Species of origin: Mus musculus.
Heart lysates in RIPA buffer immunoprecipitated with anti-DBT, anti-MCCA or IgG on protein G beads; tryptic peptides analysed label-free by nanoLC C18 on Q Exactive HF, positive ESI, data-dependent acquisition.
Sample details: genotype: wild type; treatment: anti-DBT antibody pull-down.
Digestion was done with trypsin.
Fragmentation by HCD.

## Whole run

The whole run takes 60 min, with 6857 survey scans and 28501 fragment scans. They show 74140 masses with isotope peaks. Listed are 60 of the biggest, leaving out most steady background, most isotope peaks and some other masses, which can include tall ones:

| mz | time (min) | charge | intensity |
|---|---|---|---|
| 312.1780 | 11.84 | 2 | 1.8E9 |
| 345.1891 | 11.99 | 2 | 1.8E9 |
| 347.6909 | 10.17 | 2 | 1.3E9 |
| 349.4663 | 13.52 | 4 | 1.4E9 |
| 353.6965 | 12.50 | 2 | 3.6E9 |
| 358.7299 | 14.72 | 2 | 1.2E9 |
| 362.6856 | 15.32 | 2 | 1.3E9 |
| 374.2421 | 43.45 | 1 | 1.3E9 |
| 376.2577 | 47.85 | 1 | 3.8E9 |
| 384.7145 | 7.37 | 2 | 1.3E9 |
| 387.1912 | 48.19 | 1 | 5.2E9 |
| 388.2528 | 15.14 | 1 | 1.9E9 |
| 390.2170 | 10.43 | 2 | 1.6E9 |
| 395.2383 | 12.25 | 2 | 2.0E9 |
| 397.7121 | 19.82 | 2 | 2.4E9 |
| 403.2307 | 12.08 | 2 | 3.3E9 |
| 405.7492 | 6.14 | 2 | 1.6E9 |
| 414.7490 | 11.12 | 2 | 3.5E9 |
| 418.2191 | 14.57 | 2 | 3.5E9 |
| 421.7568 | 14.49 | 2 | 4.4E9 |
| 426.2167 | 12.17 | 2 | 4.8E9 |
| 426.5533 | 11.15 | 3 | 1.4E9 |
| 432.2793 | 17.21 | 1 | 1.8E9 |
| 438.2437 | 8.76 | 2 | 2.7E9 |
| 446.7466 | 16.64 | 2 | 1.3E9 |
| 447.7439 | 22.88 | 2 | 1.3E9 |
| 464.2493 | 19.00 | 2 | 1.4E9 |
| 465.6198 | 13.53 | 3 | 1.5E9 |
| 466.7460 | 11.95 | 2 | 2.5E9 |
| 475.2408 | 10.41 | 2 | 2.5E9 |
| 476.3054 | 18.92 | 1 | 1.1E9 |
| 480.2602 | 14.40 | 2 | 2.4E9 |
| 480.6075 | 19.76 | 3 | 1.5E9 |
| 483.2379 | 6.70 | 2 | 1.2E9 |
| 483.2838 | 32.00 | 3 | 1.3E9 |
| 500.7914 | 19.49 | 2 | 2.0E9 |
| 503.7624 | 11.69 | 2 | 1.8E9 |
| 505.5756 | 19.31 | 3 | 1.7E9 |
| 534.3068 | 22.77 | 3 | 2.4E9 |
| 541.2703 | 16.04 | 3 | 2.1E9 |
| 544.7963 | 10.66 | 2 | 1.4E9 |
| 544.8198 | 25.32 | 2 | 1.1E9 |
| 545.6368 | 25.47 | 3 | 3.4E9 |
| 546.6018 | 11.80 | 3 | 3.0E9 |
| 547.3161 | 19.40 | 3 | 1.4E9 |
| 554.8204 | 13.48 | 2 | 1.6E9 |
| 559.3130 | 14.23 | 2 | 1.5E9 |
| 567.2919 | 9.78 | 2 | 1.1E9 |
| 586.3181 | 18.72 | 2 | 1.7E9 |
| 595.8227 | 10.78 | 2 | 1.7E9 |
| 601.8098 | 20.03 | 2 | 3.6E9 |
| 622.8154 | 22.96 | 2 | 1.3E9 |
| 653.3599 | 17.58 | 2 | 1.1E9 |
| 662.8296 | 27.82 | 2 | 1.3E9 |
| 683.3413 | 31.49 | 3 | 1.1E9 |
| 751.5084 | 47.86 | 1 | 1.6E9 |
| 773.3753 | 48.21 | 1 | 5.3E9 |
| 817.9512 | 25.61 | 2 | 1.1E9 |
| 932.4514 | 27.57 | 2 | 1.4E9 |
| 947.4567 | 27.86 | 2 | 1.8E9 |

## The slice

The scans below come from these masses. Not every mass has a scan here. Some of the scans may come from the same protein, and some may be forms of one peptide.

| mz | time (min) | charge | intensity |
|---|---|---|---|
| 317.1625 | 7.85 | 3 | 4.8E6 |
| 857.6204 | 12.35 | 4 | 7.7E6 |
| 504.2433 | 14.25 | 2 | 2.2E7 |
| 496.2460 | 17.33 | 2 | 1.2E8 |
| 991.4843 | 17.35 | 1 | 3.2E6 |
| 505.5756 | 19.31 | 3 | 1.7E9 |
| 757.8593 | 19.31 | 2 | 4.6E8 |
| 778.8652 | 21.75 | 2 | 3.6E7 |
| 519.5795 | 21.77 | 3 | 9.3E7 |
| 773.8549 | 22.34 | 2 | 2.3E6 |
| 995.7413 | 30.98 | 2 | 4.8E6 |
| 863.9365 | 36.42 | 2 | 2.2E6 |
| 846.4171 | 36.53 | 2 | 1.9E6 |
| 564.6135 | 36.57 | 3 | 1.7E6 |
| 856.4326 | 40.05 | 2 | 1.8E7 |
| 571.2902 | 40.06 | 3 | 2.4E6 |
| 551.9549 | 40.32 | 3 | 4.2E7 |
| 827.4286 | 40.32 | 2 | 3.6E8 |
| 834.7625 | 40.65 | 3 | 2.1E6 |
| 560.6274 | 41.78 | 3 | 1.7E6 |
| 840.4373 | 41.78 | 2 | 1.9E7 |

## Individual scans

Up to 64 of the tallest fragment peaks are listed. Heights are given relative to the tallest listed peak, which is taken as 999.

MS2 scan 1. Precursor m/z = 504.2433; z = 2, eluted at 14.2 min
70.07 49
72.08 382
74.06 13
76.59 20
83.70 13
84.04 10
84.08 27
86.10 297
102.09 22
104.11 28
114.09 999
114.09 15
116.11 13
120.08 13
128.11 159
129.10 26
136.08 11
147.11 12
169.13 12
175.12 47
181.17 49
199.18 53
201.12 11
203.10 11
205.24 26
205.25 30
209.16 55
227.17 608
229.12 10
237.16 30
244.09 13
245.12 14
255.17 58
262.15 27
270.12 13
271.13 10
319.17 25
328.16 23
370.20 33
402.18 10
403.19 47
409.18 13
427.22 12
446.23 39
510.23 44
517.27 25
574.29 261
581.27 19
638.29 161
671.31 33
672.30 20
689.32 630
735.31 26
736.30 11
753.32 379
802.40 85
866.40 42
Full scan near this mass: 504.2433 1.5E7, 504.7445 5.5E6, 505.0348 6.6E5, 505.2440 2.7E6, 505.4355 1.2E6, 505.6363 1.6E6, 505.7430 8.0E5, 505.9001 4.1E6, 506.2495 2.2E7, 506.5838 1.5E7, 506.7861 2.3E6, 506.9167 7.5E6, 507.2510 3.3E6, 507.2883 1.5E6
Best hit: (+42.01)-VIDGATM(+15.99)SR
Reliability: strong
Protein: Lipoamide acyltransferase component of branched-chain alpha-keto acid dehydrogenase complex, mitochondrial (Dbt, P53395)
Annotation: 72.08: immonium V | 74.06: immonium T | 86.10: immonium L/I | 114.09: a1 | 175.12: y1 | 201.12: internal ID-CO | 227.17: a2 | 229.12: internal ID | 237.16: b2-H2O | 244.09: internal DGA | 245.12: y2-NH3 | 255.17: b2 | 262.15: y2 | 370.20: b3 | 409.18: y3 | 427.22: b4 | 446.23: y4-CH4SO | 510.23: y4 | 517.27: y5-CH4SO | 574.29: y6-CH4SO | 581.27: y5 | 638.29: y6 | 689.32: y7-CH4SO | 735.31: y7-H2O | 753.32: y7 | 802.40: y8-CH4SO | 866.40: y8

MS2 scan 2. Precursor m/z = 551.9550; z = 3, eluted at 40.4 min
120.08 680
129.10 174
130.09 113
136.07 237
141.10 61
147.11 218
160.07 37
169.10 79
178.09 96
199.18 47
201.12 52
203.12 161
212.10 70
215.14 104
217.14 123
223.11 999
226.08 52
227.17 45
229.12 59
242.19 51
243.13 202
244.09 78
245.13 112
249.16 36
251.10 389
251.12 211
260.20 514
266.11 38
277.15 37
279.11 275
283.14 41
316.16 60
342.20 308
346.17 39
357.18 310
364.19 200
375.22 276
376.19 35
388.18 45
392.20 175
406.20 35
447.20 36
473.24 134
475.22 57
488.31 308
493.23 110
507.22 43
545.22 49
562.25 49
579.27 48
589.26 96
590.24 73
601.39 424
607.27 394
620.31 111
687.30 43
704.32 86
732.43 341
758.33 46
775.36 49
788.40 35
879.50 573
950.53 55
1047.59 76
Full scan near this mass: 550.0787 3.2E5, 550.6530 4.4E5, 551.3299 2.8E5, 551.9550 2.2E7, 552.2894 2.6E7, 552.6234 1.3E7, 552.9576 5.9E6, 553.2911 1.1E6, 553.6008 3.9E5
Best hit: SYLENPAFMLLDLK
Reliability: very strong
Protein: Lipoamide acyltransferase component of branched-chain alpha-keto acid dehydrogenase complex, mitochondrial (Dbt, P53395)
Annotation: 120.08: immonium F | 129.10: y1-H2O | 130.09: y1-NH3 | 136.07: immonium Y | 141.10: internal PA-CO | 147.11: y1 | 169.10: internal PA | 199.18: internal LL-CO | 201.12: internal LD-CO | 212.10: internal NP | 215.14: internal LE-CO | 217.14: internal ML-CO | 223.11: a2 | 226.08: internal EN-H2O | 227.17: internal LL | 229.12: internal LD | 242.19: y2-H2O | 243.13: internal LE | 244.09: internal EN | 245.13: internal ML | 249.16: internal YL-CO | 251.10: b2 | 251.12: internal FM-CO | 260.20: y2 | 277.15: internal YL | 279.11: internal FM | 283.14: internal NPA | 316.16: internal PAF | 342.20: internal LLD | 346.17: b3-H2O | 357.18: internal LEN | 364.19: b3 | 375.22: y3 | 388.18: internal YLE-H2O | 392.20: internal FML | 406.20: internal YLE | 447.20: internal PAFM | 473.24: internal MLLD | 475.22: b4-H2O | 488.31: y4 | 493.23: b4 | 579.27: a5 | 589.26: b5-H2O | 590.24: b5-NH3 | 601.39: y5 | 607.27: b5 | 687.30: b6-NH3 | 704.32: b6 | 732.43: y6 | 758.33: b7-NH3 | 775.36: b7 | 879.50: y7 | 950.53: y8 | 1047.59: y9

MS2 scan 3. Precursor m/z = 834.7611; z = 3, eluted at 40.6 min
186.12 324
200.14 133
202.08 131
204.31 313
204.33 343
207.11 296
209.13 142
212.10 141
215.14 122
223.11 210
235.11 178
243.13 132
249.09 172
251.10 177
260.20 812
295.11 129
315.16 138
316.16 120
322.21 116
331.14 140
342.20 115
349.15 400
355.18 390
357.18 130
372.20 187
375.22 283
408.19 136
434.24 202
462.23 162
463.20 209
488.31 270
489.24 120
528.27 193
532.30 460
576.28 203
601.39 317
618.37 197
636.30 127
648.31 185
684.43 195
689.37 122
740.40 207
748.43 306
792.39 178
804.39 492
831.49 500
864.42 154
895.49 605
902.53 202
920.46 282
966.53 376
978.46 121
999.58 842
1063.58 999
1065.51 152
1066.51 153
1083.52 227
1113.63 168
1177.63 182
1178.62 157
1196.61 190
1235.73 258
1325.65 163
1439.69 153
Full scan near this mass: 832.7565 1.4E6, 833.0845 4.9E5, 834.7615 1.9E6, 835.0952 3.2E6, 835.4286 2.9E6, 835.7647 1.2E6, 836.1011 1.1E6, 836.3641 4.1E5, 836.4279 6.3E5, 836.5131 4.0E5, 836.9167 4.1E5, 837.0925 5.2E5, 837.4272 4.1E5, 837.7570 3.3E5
Against scan 2, this peptide measures about 848.42 Da heavier. Shared peaks include scan 2's y2, y3, y4 and y5.
Best hit: FSNLWK(+57.02)SYLENPAFM(+15.99)LLDLK
Reliability: moderate
Protein: Lipoamide acyltransferase component of branched-chain alpha-keto acid dehydrogenase complex, mitochondrial (Dbt, P53395), if the peptide is right
Annotation: 202.08: internal SN | 207.11: a2 | 212.10: internal NP | 215.14: internal LE-CO | 223.11: internal SY-CO | 235.11: b2 | 243.13: internal LE | 251.10: internal SY | 260.20: y2 | 295.11: internal FM(+15.99) | 315.16: internal SNL | 316.16: internal PAF | 331.14: b3-H2O | 342.20: internal LLD | 349.15: b3 | 357.18: internal LEN | 372.20: internal WK(+57.02) | 375.22: y3 | 408.19: internal FM(+15.99)L | 434.24: a4 | 462.23: b4 | 463.20: internal PAFM(+15.99) | 488.31: y4 | 489.24: internal M(+15.99)LLD | 532.30: y9++ | 576.28: internal PAFM(+15.99)L | 601.39: y5 | 648.31: b5 | 684.43: y6-CH4SO | 689.37: internal PAFM(+15.99)LL | 748.43: y6 | 804.39: b13++ | 831.49: y7-CH4SO | 895.49: y7 | 902.53: y8-CH4SO | 920.46: b7 | 966.53: y8 | 999.58: y9-CH4SO | 1063.58: y9 | 1065.51: b8-H2O | 1066.51: b8-H2O isotope | 1083.52: b8 | 1113.63: y10-CH4SO | 1177.63: y10 | 1196.61: b9 | 1325.65: b10 | 1439.69: b11

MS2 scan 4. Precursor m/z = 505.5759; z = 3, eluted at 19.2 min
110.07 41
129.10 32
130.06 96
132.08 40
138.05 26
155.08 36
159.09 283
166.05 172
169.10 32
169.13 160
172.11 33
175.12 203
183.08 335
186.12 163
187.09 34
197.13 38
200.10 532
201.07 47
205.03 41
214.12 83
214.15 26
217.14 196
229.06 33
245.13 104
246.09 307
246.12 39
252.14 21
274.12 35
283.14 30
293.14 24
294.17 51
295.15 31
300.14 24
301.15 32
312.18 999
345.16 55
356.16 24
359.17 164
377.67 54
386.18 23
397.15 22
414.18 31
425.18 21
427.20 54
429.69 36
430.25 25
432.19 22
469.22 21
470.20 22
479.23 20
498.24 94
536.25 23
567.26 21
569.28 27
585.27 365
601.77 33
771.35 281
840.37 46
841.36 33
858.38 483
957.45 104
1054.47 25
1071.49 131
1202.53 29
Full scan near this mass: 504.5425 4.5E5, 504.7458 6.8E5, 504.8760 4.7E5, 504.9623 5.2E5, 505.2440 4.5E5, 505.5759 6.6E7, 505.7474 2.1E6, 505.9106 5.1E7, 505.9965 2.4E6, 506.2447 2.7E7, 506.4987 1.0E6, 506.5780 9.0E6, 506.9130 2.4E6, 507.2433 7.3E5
Best hit: AQIMNVSWSADHR
Reliability: very strong
Protein: Lipoamide acyltransferase component of branched-chain alpha-keto acid dehydrogenase complex, mitochondrial (Dbt, P53395)
Annotation: 110.07: immonium H | 159.09: immonium W | 172.11: a2 | 175.12: y1 | 183.08: b2-NH3 | 186.12: internal NV-CO | 200.10: b2 | 214.12: internal NV | 217.14: internal IM-CO | 245.13: internal IM | 246.09: internal MN | 246.12: internal SW-CO | 274.12: internal SW | 283.14: internal NVS-H2O | 293.14: y5++ | 294.17: y2-H2O | 295.15: y2-NH3 | 301.15: internal NVS | 312.18: y2 | 345.16: internal MNV | 359.17: internal IMN | 377.67: y6-NH3++ | 386.18: y6++ | 427.20: y3 | 429.69: y7++ | 432.19: internal MNVS | 479.23: y8++ | 498.24: y4 | 536.25: y9++ | 567.26: y5-H2O | 585.27: y5 | 601.77: y10++ | 771.35: y6 | 840.37: y7-H2O | 841.36: y7-NH3 | 858.38: y7 | 957.45: y8 | 1054.47: y9-NH3 | 1071.49: y9 | 1202.53: y10

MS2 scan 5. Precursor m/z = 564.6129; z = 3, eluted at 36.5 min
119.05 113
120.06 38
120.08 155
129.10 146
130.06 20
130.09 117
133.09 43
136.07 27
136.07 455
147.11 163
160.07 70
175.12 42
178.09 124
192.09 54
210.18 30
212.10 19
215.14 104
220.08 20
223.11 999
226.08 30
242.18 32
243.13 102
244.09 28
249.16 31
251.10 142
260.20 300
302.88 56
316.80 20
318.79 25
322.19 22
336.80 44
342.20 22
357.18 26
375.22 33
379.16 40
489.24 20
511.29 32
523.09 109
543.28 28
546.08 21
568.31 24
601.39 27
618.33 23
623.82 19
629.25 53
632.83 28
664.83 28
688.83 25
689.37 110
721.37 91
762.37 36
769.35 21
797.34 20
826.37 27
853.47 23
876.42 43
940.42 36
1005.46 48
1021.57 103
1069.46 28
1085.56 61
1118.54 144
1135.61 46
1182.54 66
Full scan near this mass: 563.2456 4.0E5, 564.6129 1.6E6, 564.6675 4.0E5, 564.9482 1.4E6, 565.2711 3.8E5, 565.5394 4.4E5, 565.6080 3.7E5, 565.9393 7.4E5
Against scan 2, this peptide measures about 37.97 Da heavier. Shared peaks include that scan's b2, y1, y2, y3 and y5.
Best hit: SYLENPAFM(+15.99)LLDLK plus a sodium ion in place of a proton (+21.982 Da), site not determined
Reliability: strong
Protein: Lipoamide acyltransferase component of branched-chain alpha-keto acid dehydrogenase complex, mitochondrial (Dbt, P53395)
Annotation: 120.08: immonium F | 129.10: y1-H2O | 130.09: y1-NH3 | 136.07: immonium Y | 147.11: y1 | 212.10: internal NP | 223.11: a2 | 242.18: y2-H2O | 251.10: b2 | 260.20: y2 | 342.20: internal LLD | 375.22: y3 | 379.16: internal LE(+21.98)N | 489.24: internal M(+15.99)LLD | 543.28: precursor-CH4SO+++ | 601.39: y5 | 629.25: b5 | 632.83: y11-CH4SO++ | 664.83: y11++ | 689.37: y12-CH4SO++ | 721.37: y12++ | 769.35: a7 | 797.34: b7

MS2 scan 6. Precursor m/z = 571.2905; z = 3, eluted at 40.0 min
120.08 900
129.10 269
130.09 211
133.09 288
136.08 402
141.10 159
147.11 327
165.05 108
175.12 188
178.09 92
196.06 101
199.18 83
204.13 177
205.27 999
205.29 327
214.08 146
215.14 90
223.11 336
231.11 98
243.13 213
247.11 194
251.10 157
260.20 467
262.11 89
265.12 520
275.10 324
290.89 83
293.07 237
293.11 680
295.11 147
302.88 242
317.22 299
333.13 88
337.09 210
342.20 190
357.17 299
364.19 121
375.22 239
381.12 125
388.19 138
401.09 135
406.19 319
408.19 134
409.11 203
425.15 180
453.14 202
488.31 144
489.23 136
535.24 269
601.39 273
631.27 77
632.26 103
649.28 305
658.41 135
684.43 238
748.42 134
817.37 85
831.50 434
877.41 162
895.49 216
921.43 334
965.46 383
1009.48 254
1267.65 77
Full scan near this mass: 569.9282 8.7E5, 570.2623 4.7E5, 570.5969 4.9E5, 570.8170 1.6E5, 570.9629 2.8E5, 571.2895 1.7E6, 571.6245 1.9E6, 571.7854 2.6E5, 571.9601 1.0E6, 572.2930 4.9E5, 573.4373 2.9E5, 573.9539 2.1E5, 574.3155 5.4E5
Against scan 5, the neutral mass is about 20.03 Da heavier. Shared peaks include scan 5's y1, y2, y3 and y5. Shifted by that mass: scan 5's b5 to 649.28, b7 to 817.37.
Best hit: (+42.01)-SYLENPAFM(+15.99)LLDLK
Reliability: strong
Protein: Lipoamide acyltransferase component of branched-chain alpha-keto acid dehydrogenase complex, mitochondrial (Dbt, P53395)
Annotation: 120.08: immonium F | 129.10: y1-H2O | 130.09: y1-NH3 | 136.08: immonium Y | 147.11: y1 | 215.14: internal LE-CO | 243.13: internal LE | 260.20: y2 | 265.12: a2 | 275.10: b2-H2O | 293.11: b2 | 295.11: internal FM(+15.99) | 342.20: internal LLD | 357.17: internal LEN | 375.22: y3 | 388.19: b3-H2O | 406.19: b3 | 408.19: internal FM(+15.99)L | 488.31: y4 | 489.23: internal M(+15.99)LLD | 535.24: b4 | 601.39: y5 | 631.27: b5-H2O | 632.26: b5-NH3 | 649.28: b5 | 684.43: y6-CH4SO | 748.42: y6 | 817.37: b7 | 831.50: y7-CH4SO | 895.49: y7

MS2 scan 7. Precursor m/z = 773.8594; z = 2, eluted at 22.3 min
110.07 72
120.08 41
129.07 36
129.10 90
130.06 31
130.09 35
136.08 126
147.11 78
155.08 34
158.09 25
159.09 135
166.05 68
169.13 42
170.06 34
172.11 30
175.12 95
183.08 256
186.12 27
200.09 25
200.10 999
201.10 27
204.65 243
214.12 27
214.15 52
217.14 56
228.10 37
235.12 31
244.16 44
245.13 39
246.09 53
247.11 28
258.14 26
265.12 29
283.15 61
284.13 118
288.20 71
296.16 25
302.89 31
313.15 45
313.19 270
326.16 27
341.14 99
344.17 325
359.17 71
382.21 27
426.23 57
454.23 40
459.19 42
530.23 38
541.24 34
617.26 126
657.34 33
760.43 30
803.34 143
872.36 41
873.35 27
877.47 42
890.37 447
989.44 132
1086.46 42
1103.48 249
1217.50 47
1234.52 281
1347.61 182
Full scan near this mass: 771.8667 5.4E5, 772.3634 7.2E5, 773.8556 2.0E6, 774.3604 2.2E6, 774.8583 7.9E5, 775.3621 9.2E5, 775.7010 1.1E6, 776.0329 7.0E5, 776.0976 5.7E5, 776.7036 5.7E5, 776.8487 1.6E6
Best hit: unknown

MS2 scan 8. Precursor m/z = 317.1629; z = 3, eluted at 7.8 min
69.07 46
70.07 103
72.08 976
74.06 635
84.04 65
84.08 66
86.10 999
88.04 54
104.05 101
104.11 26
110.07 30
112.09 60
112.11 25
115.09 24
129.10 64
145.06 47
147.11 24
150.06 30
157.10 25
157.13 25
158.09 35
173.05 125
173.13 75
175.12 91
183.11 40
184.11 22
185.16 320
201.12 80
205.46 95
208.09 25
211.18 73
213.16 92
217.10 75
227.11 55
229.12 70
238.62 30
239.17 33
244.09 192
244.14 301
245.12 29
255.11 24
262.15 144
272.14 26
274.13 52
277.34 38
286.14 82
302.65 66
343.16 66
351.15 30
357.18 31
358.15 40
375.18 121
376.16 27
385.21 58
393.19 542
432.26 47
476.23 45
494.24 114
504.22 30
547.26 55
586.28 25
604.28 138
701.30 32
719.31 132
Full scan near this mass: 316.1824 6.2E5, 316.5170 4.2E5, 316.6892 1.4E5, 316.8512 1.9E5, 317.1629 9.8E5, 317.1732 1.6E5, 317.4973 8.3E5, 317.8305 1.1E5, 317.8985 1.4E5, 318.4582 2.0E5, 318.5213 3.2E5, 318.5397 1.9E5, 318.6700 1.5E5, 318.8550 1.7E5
Best hit: VIDGATMSR
Reliability: very strong
Protein: Lipoamide acyltransferase component of branched-chain alpha-keto acid dehydrogenase complex, mitochondrial (Dbt, P53395)
Annotation: 72.08: immonium V | 74.06: immonium T | 86.10: immonium L/I | 88.04: immonium D | 104.05: immonium M | 112.09: immonium R-NH3 | 145.06: internal DG-CO | 158.09: y1-NH3 | 173.05: internal DG | 175.12: y1 | 185.16: a2 | 201.12: internal ID-CO | 213.16: b2 | 229.12: internal ID | 238.62: y4-H2O++ | 244.09: internal DGA | 244.14: y2-H2O | 245.12: y2-NH3 | 262.15: y2 | 274.13: y5-H2O++ | 286.14: internal IDG | 302.65: y6-H2O++ | 357.18: internal IDGA | 375.18: y3-H2O | 376.16: y3-NH3 | 385.21: b4 | 393.19: y3 | 476.23: y4-H2O | 494.24: y4 | 547.26: y5-H2O | 604.28: y6-H2O | 719.31: y7-H2O

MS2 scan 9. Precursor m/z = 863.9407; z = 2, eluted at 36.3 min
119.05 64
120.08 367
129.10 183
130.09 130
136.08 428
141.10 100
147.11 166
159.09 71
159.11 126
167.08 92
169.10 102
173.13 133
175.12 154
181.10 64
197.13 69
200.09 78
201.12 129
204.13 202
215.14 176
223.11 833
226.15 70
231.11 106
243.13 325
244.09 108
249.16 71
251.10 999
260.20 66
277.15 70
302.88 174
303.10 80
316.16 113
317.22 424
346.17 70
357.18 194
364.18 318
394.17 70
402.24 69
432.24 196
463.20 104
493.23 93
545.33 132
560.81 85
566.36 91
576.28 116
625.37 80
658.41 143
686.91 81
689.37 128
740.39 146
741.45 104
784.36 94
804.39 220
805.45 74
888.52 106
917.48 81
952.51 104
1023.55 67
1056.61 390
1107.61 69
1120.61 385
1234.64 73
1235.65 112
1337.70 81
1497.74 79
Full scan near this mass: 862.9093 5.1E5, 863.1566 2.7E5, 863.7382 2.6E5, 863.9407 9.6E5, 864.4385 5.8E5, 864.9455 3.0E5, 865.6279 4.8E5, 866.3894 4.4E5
Against scan 5, the neutral mass is about 35.05 Da heavier. The peaks in common include scan 5's b2, y1 and y2.
Best hit: SYLENPAFM(+15.99)LLD(+57.02)LK
Reliability: weak
Other candidates: SYLENPAFM(+15.99)LLDLK(+57.02) - very weak
The site of the modification is ambiguous.
Protein: Lipoamide acyltransferase component of branched-chain alpha-keto acid dehydrogenase complex, mitochondrial (Dbt, P53395), if the peptide is right
Annotation (first sequence): 120.08: immonium F | 129.10: y1-H2O | 130.09: y1-NH3 | 136.08: immonium Y | 141.10: internal PA-CO | 147.11: y1 | 169.10: internal PA | 215.14: internal LE-CO | 223.11: a2 | 243.13: internal LE | 244.09: internal EN | 249.16: internal YL-CO | 251.10: b2 | 260.20: y2 | 277.15: internal YL | 316.16: internal PAF | 346.17: b3-H2O | 357.18: internal LEN | 364.18: b3 | 432.24: y3 | 463.20: internal PAFM(+15.99) | 493.23: b4 | 545.33: y4 | 560.81: y9++ | 576.28: internal PAFM(+15.99)L | 658.41: y5 | 689.37: internal PAFM(+15.99)LL | 741.45: y6-CH4SO | 805.45: y6 | 888.52: y7-CH4SO | 952.51: y7 | 1023.55: y8 | 1056.61: y9-CH4SO | 1120.61: y9 | 1234.64: y10

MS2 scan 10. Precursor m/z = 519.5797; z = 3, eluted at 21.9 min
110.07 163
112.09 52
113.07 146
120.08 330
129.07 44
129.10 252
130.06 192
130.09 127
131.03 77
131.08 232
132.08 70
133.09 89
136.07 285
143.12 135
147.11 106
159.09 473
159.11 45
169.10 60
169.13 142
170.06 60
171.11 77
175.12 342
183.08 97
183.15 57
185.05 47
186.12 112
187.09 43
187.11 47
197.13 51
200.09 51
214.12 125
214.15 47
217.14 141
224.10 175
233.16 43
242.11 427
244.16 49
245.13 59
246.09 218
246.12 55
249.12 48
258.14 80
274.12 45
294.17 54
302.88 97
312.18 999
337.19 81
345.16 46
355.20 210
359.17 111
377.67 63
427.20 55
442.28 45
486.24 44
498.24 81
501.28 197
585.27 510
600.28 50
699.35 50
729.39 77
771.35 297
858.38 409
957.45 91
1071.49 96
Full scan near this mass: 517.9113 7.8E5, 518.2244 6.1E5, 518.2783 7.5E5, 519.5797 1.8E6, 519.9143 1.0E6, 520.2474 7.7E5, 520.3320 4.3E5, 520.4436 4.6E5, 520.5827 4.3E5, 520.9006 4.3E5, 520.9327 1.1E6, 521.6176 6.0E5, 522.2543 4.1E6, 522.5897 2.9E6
Relative to scan 4, the neutral mass is about 42.01 Da heavier. Shared peaks include scan 4's y2, y3, y4, y5, y6, y7, y8 and y9. Shifted by that mass: scan 4's b2 to 242.11.
Best hit: (+42.01)-AQIMNVSWSADHR
Reliability: strong
Protein: Lipoamide acyltransferase component of branched-chain alpha-keto acid dehydrogenase complex, mitochondrial (Dbt, P53395)
Annotation: 110.07: immonium H | 112.09: immonium R-NH3 | 159.09: immonium W | 159.11: internal VS-CO | 169.10: internal VS-H2O | 175.12: y1 | 187.11: internal VS | 214.12: a2 | 217.14: internal IM-CO | 224.10: b2-H2O | 242.11: b2 | 245.13: internal IM | 246.09: internal MN | 246.12: internal SW-CO | 274.12: internal SW | 294.17: y2-H2O | 312.18: y2 | 337.19: b3-H2O | 345.16: internal MNV | 355.20: b3 | 359.17: internal IMN | 377.67: y6-NH3++ | 427.20: y3 | 486.24: b4 | 498.24: y4 | 585.27: y5 | 600.28: b5 | 699.35: b6 | 771.35: y6 | 858.38: y7 | 957.45: y8 | 1071.49: y9

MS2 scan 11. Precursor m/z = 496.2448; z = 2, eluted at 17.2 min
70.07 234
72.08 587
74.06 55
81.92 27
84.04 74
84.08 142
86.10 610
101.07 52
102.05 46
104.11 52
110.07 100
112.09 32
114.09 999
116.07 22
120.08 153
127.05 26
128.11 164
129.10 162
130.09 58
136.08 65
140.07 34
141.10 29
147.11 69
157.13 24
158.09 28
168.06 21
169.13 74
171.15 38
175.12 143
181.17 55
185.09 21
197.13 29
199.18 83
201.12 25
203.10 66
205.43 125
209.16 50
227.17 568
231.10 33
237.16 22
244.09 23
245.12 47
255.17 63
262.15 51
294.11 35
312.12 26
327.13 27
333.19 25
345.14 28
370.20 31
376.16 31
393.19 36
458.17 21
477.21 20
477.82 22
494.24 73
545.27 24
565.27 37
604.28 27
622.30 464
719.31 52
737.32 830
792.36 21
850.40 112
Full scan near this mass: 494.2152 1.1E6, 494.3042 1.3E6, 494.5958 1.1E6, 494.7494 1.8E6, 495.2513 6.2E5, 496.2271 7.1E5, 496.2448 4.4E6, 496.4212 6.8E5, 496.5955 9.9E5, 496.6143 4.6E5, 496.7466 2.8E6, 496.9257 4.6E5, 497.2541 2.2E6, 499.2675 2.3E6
Compared with scan 1, this peptide measures about 16.00 Da lighter. Shared peaks include that scan's b2, b3, y1 and y2. Shifted by that mass: that scan's y3 to 393.19, y4 to 494.24, y5 to 565.27, y6 to 622.30, y7 to 737.32.
Best hit: (+42.01)-VIDGATMSR
Reliability: strong
Protein: Lipoamide acyltransferase component of branched-chain alpha-keto acid dehydrogenase complex, mitochondrial (Dbt, P53395)
Annotation: 72.08: immonium V | 74.06: immonium T | 86.10: immonium L/I | 112.09: immonium R-NH3 | 114.09: a1 | 158.09: y1-NH3 | 175.12: y1 | 227.17: a2 | 237.16: b2-H2O | 244.09: internal DGA | 245.12: y2-NH3 | 255.17: b2 | 262.15: y2 | 345.14: internal DGAT | 370.20: b3 | 376.16: y3-NH3 | 393.19: y3 | 477.21: y4-NH3 | 494.24: y4 | 565.27: y5 | 604.28: y6-H2O | 622.30: y6 | 719.31: y7-H2O | 737.32: y7 | 850.40: y8

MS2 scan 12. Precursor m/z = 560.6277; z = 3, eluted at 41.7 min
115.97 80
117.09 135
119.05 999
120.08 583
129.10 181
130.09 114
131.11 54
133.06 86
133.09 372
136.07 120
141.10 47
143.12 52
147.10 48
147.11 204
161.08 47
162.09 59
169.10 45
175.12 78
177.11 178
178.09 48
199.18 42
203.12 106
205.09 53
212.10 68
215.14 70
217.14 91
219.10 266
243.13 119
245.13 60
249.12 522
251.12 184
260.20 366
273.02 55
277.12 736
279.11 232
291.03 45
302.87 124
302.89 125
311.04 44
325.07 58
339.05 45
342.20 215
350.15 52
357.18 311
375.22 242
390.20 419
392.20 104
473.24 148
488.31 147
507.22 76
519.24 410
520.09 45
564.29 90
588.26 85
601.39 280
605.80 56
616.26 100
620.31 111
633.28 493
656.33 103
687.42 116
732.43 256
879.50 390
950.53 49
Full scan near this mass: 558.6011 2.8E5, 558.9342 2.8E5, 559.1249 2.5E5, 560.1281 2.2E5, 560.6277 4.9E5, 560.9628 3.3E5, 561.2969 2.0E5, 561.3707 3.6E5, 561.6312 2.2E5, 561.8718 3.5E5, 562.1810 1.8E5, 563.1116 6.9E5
Compared with scan 2, the neutral mass is about 26.02 Da heavier. The peaks in common include that scan's y1, y2, y3, y4, y5, y6, y7 and y8. Shifted by that mass: scan 2's b2 to 277.12, b3 to 390.20, b4 to 519.24, b5 to 633.28.
Best hit: (+26.02)-SYLENPAFMLLDLK
Reliability: strong
Protein: Lipoamide acyltransferase component of branched-chain alpha-keto acid dehydrogenase complex, mitochondrial (Dbt, P53395)
Annotation: 120.08: immonium F | 129.10: y1-H2O | 130.09: y1-NH3 | 136.07: immonium Y | 141.10: internal PA-CO | 147.11: y1 | 169.10: internal PA | 212.10: internal NP | 215.14: internal LE-CO | 217.14: internal ML-CO | 243.13: internal LE | 245.13: internal ML | 249.12: a2 | 251.12: internal FM-CO | 260.20: y2 | 277.12: b2 | 279.11: internal FM | 342.20: internal LLD | 350.15: internal AFM | 357.18: internal LEN | 375.22: y3 | 390.20: b3 | 392.20: internal FML | 473.24: internal MLLD | 488.31: y4 | 519.24: b4 | 601.39: y5 | 616.26: b5-NH3 | 633.28: b5 | 732.43: y6 | 879.50: y7 | 950.53: y8

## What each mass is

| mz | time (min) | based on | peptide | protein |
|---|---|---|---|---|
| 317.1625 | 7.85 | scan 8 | VIDGATMSR | Dbt |
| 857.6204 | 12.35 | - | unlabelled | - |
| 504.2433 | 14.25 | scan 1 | (+42.01)-VIDGATM(+15.99)SR | Dbt |
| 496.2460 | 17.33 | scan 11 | (+42.01)-VIDGATMSR | Dbt |
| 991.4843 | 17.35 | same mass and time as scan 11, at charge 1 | (+42.01)-VIDGATMSR | Dbt |
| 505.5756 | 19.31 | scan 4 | AQIMNVSWSADHR | Dbt |
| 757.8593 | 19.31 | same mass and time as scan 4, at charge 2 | AQIMNVSWSADHR | Dbt |
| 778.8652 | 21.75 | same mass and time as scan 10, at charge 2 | (+42.01)-AQIMNVSWSADHR | Dbt |
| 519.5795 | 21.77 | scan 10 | (+42.01)-AQIMNVSWSADHR | Dbt |
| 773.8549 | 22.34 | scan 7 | unlabelled | - |
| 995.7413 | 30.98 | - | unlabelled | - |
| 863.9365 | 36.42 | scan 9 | SYLENPAFM(+15.99)LLD(+57.02)LK (uncertain) | Dbt, if the peptide is right |
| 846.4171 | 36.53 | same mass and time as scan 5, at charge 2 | SYLENPAFM(+15.99)LLDLK and a sodium ion in place of a proton (+21.982 Da), position not fixed by the fragments | Dbt |
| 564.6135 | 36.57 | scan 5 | SYLENPAFM(+15.99)LLDLK with a sodium ion in place of a proton (+21.982 Da) (unlocalised) | Dbt |
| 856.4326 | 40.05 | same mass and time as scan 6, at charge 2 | (+42.01)-SYLENPAFM(+15.99)LLDLK | Dbt |
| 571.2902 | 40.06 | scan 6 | (+42.01)-SYLENPAFM(+15.99)LLDLK | Dbt |
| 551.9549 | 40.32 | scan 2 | SYLENPAFMLLDLK | Dbt |
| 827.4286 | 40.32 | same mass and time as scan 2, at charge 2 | SYLENPAFMLLDLK | Dbt |
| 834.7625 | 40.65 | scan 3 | FSNLWK(+57.02)SYLENPAFM(+15.99)LLDLK (uncertain) | Dbt, if the peptide is right |
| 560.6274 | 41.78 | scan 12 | (+26.02)-SYLENPAFMLLDLK | Dbt |
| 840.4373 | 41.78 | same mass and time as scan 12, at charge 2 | (+26.02)-SYLENPAFMLLDLK | Dbt |

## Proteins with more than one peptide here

- Scans 1, 2, 4, 5, 6, 8, 10, 11 and 12: 3 peptides of Lipoamide acyltransferase component of branched-chain alpha-keto acid dehydrogenase complex, mitochondrial (Dbt, P53395). These scans cover residues 441-462 and 469-482 of its 482 residues. Scans 3 and 9 may belong here too.